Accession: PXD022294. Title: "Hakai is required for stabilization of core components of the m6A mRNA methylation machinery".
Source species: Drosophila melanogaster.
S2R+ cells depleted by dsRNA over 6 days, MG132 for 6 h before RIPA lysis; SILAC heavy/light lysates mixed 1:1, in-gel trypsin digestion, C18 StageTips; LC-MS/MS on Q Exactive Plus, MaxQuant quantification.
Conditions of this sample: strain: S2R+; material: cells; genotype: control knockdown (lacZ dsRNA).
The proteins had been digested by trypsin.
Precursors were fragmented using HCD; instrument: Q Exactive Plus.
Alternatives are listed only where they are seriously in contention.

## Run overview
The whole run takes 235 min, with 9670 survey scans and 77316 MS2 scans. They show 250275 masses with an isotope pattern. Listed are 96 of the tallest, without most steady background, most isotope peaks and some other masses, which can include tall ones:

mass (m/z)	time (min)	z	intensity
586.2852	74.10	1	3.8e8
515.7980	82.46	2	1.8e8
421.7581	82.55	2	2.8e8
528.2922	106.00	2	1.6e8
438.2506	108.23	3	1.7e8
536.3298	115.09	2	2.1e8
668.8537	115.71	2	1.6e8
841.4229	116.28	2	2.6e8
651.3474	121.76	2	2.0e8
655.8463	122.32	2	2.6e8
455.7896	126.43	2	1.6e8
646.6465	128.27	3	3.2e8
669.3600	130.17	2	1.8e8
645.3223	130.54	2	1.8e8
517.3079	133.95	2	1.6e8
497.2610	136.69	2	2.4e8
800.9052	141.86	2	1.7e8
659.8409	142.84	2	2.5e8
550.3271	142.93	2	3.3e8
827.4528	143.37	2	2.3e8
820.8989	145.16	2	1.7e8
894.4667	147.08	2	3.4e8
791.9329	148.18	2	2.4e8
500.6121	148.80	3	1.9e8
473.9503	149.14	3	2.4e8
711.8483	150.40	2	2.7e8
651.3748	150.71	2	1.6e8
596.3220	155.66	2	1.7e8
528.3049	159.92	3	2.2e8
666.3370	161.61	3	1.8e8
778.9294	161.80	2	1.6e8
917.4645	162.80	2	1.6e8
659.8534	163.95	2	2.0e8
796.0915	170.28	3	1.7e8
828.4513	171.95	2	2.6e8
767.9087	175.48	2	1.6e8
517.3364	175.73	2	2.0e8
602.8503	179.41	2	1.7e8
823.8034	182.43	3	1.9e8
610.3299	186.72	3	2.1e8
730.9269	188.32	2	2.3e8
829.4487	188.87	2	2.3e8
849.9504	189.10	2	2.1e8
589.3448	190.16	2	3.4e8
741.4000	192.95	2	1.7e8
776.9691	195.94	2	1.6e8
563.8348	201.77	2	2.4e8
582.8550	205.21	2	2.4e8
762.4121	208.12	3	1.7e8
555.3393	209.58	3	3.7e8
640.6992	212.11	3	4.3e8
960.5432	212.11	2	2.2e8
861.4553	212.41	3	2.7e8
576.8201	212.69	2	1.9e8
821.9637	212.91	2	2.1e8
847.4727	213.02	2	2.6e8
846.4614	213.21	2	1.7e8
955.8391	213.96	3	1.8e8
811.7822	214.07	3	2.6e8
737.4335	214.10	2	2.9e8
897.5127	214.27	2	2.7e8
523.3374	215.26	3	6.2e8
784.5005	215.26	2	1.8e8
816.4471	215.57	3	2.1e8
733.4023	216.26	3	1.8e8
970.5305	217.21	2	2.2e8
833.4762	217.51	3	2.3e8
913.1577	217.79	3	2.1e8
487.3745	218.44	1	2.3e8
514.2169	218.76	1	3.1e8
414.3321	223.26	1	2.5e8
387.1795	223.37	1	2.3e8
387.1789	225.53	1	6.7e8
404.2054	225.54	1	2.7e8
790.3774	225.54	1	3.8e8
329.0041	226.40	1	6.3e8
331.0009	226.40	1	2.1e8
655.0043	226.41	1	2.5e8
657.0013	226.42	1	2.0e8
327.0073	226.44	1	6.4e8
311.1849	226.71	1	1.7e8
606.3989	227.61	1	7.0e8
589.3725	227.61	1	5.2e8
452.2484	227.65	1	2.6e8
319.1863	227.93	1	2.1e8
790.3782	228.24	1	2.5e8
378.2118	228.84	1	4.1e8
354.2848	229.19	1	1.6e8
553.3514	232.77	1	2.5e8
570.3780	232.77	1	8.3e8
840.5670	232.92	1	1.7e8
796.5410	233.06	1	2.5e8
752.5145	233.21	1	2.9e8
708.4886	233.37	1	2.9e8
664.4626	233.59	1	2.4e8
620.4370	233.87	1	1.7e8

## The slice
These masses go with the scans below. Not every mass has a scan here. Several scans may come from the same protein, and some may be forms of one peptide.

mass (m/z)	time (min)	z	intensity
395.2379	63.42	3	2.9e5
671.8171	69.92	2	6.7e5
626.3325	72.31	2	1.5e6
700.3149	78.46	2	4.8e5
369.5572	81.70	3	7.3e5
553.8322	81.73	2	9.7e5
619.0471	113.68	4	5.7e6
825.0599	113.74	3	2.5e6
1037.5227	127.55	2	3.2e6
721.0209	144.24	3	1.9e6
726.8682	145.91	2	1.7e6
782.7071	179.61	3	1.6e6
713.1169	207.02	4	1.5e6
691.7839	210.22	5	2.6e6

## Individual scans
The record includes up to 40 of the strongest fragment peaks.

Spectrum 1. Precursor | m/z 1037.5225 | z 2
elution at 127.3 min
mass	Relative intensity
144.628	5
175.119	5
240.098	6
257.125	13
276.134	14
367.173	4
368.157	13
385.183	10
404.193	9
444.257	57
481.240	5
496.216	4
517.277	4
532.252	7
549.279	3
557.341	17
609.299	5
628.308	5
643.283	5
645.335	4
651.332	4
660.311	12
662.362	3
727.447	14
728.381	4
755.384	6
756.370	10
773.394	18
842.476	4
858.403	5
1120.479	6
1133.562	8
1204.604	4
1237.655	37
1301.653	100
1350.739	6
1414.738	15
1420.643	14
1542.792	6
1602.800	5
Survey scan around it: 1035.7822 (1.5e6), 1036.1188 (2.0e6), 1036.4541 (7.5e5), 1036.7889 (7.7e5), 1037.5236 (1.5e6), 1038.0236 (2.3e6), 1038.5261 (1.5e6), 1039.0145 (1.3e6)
Best hit: FQQQQLPAGSM[+15.9949]DGILPATR
Posterior probability: 0.99
From: RH02355p (CG31037, Q6NNE1)
Peak identities:
- 1301.653: y13
- 444.257: y4
- 1237.655: y13-CH4SO
- 773.394: b6
- 557.341: y5
- 1414.738: y14
- 727.447: y7
- 276.134: b2
- 257.125: internal QQ
- 660.311: b5
- 756.370: b6-NH3
- 385.183: internal QQQ
- 404.193: b3
- 1133.562: y11
- 532.252: b4
- 755.384: b6-H2O
- 1350.739: y14-CH4SO
- 1542.792: y15
- 175.119: y1
- 643.283: b5-NH3
- 651.332: y13^2
- 1204.604: y12
- 842.476: y8

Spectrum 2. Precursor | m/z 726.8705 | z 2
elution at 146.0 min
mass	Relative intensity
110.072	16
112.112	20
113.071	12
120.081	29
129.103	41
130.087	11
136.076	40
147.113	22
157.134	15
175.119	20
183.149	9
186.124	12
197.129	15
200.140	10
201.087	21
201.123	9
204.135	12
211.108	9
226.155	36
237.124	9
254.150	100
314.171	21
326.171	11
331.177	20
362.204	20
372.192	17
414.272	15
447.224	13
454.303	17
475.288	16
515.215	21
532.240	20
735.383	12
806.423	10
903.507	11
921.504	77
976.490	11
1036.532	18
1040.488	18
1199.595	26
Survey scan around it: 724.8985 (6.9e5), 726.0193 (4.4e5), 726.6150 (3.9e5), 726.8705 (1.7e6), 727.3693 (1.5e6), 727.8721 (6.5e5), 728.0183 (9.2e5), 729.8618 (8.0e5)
Best hit: [+26.0157]-INYDPSYVITNK
Posterior probability: 0.65
From: RH02355p (CG31037, Q6NNE1), if the peptide is right
Peak identities:
- 254.150: b2
- 921.504: y8
- 129.103: y1-H2O
- 136.076: immonium Y
- 226.155: a2
- 1199.595: y10
- 147.113: y1
- 515.215: b4-NH3
- 362.204: y3
- 112.112: a1
- 532.240: b4
- 1036.532: y9
- 475.288: y4
- 447.224: internal PSYV
- 130.087: y1-NH3
- 237.124: b2-NH3

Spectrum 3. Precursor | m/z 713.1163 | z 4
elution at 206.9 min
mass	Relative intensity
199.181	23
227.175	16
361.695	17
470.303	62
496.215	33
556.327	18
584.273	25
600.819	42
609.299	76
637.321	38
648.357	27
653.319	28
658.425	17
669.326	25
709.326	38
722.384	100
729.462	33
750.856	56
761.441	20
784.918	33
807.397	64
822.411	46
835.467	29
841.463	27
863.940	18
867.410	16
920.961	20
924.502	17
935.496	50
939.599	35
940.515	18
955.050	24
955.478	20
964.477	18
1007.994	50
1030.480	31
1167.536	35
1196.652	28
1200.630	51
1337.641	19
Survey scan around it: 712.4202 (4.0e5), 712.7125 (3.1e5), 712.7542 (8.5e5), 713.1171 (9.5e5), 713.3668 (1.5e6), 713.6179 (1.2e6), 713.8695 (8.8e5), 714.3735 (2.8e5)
Best hit: HTQEILISSNILYGIHYVDLHC[+125.0477]R
Posterior probability: 0.99
From: RH02355p (CG31037, Q6NNE1)
Peak identities:
- 722.384: b6
- 609.299: b5
- 807.397: y12^2
- 750.856: y11^2
- 1007.994: y16^2
- 1167.536: y8
- 496.215: b4
- 1030.480: y7
- 835.467: b7
- 653.319: y4
- 584.273: y8^2
- 669.326: y10^2
- 199.181: internal IL-CO
- 955.478: y15-H2O^2
- 920.961: y14^2
- 1337.641: y10
- 863.940: y13^2
- 964.477: y15^2
- 361.695: b6^2
- 227.175: internal IL
- 867.410: y6

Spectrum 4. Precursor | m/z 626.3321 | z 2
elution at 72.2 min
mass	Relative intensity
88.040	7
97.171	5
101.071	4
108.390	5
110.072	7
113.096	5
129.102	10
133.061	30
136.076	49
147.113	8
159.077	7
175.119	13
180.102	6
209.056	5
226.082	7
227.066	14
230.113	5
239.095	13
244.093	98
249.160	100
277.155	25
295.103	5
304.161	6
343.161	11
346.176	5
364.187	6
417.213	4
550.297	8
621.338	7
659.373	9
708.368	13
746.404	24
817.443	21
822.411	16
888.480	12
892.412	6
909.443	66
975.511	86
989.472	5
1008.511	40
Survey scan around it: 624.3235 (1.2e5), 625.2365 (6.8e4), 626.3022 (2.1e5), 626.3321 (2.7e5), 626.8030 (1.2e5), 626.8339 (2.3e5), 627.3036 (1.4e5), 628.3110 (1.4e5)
Best hit: YISAASGQEVVK
Posterior probability: 0.99
From: RH02355p (CG31037, Q6NNE1)
Peak identities:
- 249.160: a2
- 975.511: y10
- 136.076: immonium Y
- 277.155: b2
- 746.404: y7
- 817.443: y8
- 888.480: y9
- 129.102: y1-H2O
- 659.373: y6
- 147.113: y1
- 159.077: internal SA
- 364.187: b3
- 230.113: internal SAA
- 346.176: b3-H2O
- 101.071: immonium Q
- 417.213: b4-H2O
Probable second peptide in the scan: DQVSNSAFVER, 2+, precursor 626.30. Ions: y1 175.119, b2 244.093, y2 304.161, b3 343.161, y4 550.297, y5 621.338, y6 708.368, y7 822.411, y8 909.443, y9 1008.511

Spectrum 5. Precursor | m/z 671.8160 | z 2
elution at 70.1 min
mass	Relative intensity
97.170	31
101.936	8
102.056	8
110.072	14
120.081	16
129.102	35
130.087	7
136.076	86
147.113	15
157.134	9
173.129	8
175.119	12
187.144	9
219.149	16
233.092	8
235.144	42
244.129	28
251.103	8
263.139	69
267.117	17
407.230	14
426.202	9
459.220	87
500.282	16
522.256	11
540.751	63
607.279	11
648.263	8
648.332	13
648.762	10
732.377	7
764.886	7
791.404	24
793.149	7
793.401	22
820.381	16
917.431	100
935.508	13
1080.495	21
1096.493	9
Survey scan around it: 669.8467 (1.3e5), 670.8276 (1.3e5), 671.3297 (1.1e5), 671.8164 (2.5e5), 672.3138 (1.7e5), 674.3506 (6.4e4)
Best hit: YVYPGDSSPTTR
Posterior probability: 0.90
From: RH02355p (CG31037, Q6NNE1)
Peak identities:
- 917.431: y9
- 459.220: y9^2
- 136.076: immonium Y
- 263.139: b2
- 540.751: y10^2
- 235.144: a2
- 1080.495: y10
- 820.381: y8
- 648.332: y6
- 175.119: y1
- 426.202: b3

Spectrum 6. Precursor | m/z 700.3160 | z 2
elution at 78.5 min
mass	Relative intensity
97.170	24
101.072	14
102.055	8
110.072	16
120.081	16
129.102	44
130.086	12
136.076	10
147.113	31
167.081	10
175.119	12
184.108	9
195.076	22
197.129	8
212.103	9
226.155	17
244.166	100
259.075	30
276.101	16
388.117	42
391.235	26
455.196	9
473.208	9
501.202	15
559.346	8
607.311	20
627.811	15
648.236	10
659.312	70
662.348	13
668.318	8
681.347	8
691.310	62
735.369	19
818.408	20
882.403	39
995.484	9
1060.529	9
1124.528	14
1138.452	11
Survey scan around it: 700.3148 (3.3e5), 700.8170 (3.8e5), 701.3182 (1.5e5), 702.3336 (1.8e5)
Best hit: QM[+15.9949]EIM[+15.9949]QSEFPK
Posterior probability: 0.99
From: RH02355p (CG31037, Q6NNE1)
Peak identities:
- 244.166: y2
- 691.310: parent-H2O^2
- 129.102: y1-H2O
- 388.117: b3-NH3
- 882.403: y7
- 147.113: y1
- 259.075: b2-NH3
- 391.235: y3
- 607.311: y5
- 818.408: y7-CH4SO
- 735.369: y6
- 226.155: y2-H2O
- 120.081: immonium F
- 276.101: b2
- 501.202: b4-NH3
- 1124.528: y9
- 101.072: a1
- 130.086: y1-NH3
- 1138.452: b9-H2O
- 648.236: b5-NH3
- 1060.529: y9-CH4SO
- 995.484: y8
- 212.103: b2-CH4SO
- 668.318: parent-CH4SO^2
- 102.055: immonium E

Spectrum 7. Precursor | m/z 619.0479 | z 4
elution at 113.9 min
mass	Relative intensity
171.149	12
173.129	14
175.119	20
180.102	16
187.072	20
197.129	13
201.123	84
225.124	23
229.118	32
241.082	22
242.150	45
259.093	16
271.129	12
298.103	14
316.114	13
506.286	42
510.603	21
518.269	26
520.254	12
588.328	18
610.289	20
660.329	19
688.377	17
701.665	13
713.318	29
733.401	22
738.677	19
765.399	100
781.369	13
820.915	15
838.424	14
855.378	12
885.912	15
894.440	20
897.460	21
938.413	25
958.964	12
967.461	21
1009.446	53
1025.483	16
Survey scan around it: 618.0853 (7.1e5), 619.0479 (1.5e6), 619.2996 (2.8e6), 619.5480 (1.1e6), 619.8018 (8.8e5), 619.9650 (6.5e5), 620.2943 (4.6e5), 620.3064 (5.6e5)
Best hit: LQEGEEEEPLGHDLPEHM[+15.9949]LVR
Posterior probability: 0.90
From: RH02355p (CG31037, Q6NNE1)
Peak identities:
- 765.399: y13^2
- 242.150: b2
- 225.124: b2-NH3
- 733.401: y13-CH4SO^2
- 897.460: y7
- 510.603: y13^3
- 894.440: y15^2
- 175.119: y1
- 660.329: y11^2
- 820.915: y14-H2O^2
- 298.103: internal EGE-H2O
- 316.114: internal EGE
- 701.665: y18^3
- 520.254: internal PLGHD
- 958.964: y16^2

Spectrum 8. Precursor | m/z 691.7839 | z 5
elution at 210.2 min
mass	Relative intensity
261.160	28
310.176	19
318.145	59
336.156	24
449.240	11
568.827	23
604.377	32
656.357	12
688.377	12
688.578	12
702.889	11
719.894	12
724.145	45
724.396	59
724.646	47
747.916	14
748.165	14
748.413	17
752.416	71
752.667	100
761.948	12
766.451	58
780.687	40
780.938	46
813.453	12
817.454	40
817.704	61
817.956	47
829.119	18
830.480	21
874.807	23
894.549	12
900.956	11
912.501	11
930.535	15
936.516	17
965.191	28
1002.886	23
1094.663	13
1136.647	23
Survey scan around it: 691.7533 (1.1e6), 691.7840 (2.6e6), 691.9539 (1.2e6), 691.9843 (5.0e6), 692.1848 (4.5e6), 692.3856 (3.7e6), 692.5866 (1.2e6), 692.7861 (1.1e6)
Best hit: STFLLSALHSNSHSLTVHSIDISLKPLFVYK
Posterior probability: 0.90
From: RH02355p (CG31037, Q6NNE1)
Peak identities:
- 318.145: b3-H2O
- 766.451: y6
- 604.377: y10^2
- 965.191: y26^3
- 336.156: b3
- 874.807: y23^3
- 1002.886: y27^3
- 830.480: y14^2
- 310.176: y2
- 829.119: y22^3
- 930.535: y16^2
- 1094.663: y9
- 688.377: parent-NH3^5
- 761.948: y13^2
- 688.578: parent-NH3^5 M+1
- 894.549: y7
- 449.240: b4
- 912.501: y24^3

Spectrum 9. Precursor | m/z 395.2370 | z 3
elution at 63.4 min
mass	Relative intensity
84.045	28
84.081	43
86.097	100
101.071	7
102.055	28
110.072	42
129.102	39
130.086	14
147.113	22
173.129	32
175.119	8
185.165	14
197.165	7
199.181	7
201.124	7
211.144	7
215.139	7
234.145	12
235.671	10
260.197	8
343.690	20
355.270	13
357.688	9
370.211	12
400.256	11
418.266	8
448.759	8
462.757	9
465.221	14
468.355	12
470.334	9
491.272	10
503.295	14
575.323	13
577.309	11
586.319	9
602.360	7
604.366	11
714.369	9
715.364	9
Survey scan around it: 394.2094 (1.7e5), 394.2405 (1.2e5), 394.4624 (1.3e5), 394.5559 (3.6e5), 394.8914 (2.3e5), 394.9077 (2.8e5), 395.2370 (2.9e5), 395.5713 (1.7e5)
Best hit: SRYLGHPLLK
Posterior probability: 0.90
From: RH02355p (CG31037, Q6NNE1)
Peak identities:
- 86.097: immonium L/I
- 84.081: immonium K-NH3
- 110.072: immonium H
- 129.102: y1-H2O
- 147.113: y1
- 130.086: y1-NH3
- 355.270: y3-H2O
- 577.309: b5
- 235.671: y4^2
- 470.334: y4
- 357.688: b6^2
- 462.757: b8^2
- 714.369: b6
- 260.197: y2

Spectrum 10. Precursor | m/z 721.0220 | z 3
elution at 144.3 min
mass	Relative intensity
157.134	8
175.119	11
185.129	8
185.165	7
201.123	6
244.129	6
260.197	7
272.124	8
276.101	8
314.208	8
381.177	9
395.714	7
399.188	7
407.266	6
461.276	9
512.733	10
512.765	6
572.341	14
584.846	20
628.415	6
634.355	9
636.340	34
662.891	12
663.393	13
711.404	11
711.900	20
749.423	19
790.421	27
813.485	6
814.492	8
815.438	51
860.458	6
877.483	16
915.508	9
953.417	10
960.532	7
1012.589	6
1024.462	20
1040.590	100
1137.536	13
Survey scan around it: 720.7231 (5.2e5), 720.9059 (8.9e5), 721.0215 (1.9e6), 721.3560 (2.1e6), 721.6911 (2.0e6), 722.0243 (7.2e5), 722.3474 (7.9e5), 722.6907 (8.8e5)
Best hit: LAMYGHTYALM[+31.9898]QLSAM[+15.9949]ALK
Posterior probability: 0.20
Runners-up: LAM[+31.9898]YGHTYALMQLSAM[+15.9949]ALK (prob. 0.15)
From: RH02355p (CG31037, Q6NNE1), if the peptide is right
Peak identities (first sequence):
- 636.340: y6
- 749.423: y7
- 877.483: y8
- 572.341: y6-CH4SO
- 157.134: a2
- 314.208: y3-NH3
- 185.129: b2
- 260.197: y2
- 860.458: y8-NH3
- 813.485: y8-CH4SO

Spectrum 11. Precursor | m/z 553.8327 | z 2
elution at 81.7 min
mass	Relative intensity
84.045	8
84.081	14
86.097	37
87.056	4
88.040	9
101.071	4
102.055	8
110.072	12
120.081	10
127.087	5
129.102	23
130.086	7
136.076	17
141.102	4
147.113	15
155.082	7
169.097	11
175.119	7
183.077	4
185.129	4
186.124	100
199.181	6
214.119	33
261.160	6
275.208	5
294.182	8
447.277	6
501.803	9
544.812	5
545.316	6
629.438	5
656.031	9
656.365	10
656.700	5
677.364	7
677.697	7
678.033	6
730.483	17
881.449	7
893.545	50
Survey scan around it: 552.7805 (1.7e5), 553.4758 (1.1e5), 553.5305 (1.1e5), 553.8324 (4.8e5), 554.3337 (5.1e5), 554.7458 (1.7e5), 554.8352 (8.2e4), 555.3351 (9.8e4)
Best hit: NVYTIQLKK
Posterior probability: 0.99
From: RH02355p (CG31037, Q6NNE1)
Peak identities:
- 186.124: a2
- 893.545: y7
- 86.097: immonium L/I
- 214.119: b2
- 129.102: y1-H2O
- 730.483: y6
- 136.076: immonium Y
- 147.113: y1
- 84.081: immonium K-NH3
- 84.045: immonium Q-NH3
- 130.086: y1-NH3
- 447.277: y7^2
- 545.316: parent-NH3^2
- 275.208: y2
- 629.438: y5
- 87.056: a1
- 101.071: immonium Q

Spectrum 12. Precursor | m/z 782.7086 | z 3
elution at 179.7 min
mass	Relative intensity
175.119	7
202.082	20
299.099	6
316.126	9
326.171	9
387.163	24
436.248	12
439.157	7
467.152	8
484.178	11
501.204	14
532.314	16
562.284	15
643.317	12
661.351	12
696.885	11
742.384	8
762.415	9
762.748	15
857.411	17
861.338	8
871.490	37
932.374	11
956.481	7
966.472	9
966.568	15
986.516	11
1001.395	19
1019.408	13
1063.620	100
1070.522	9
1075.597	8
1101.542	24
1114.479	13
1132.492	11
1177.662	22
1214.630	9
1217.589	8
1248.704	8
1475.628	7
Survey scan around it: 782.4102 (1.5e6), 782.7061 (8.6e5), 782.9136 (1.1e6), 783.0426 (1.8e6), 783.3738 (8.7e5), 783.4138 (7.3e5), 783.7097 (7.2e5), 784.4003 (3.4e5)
Best hit: SDSDHFTAASLLDDPLVANTEK
Posterior probability: 0.90
From: RH02355p (CG31037, Q6NNE1)
Peak identities:
- 871.490: y8
- 1101.542: y10
- 1001.395: b10-H2O
- 562.284: y5
- 501.204: b10-H2O^2
- 1114.479: b11-H2O
- 1019.408: b10
- 661.351: y6
- 436.248: y8^2
- 1132.492: b11
- 986.516: y9
- 932.374: b9
- 326.171: internal DPL
- 1214.630: y11
- 861.338: b8
- 1475.628: b14
Probable second peptide in the scan: NSNANPPTFFLTLK, 2+, precursor 782.41. Ions: b2 202.082, b3 316.126, b4 387.163, y8 966.568, y9 1063.620, y10 1177.662, y11 1248.704

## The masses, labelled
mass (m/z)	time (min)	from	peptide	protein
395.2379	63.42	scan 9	SRYLGHPLLK	RH02355p (Q6NNE1)
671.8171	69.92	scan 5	YVYPGDSSPTTR	RH02355p (Q6NNE1)
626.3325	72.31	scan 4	YISAASGQEVVK	RH02355p (Q6NNE1)
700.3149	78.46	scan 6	QM[+15.9949]EIM[+15.9949]QSEFPK	RH02355p (Q6NNE1)
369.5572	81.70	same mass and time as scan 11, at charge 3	NVYTIQLKK	RH02355p (Q6NNE1)
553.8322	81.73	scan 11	NVYTIQLKK	RH02355p (Q6NNE1)
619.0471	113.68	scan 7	LQEGEEEEPLGHDLPEHM[+15.9949]LVR	RH02355p (Q6NNE1)
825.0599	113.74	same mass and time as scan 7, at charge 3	LQEGEEEEPLGHDLPEHM[+15.9949]LVR	RH02355p (Q6NNE1)
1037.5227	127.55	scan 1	FQQQQLPAGSM[+15.9949]DGILPATR	RH02355p (Q6NNE1)
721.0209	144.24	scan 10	LAMYGHTYALM[+31.9898]QLSAM[+15.9949]ALK (only a guess)	RH02355p (Q6NNE1), if the peptide is right
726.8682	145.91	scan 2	[+26.0157]-INYDPSYVITNK (uncertain)	RH02355p (Q6NNE1), if the peptide is right
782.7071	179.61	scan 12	SDSDHFTAASLLDDPLVANTEK	RH02355p (Q6NNE1)
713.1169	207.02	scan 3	HTQEILISSNILYGIHYVDLHC[+125.0477]R	RH02355p (Q6NNE1)
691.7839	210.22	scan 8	STFLLSALHSNSHSLTVHSIDISLKPLFVYK	RH02355p (Q6NNE1)

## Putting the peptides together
- Scans 1, 3, 4, 5, 6, 7, 8, 9, 11 and 12: 10 peptides of RH02355p (CG31037, Q6NNE1). These scans cover residues 53-64, 167-187, 310-321, 421-439, 507-537, 541-585, 721-731, 744-752 and 844-853 of its 1961 residues. Scans 2 and 10 may belong here too.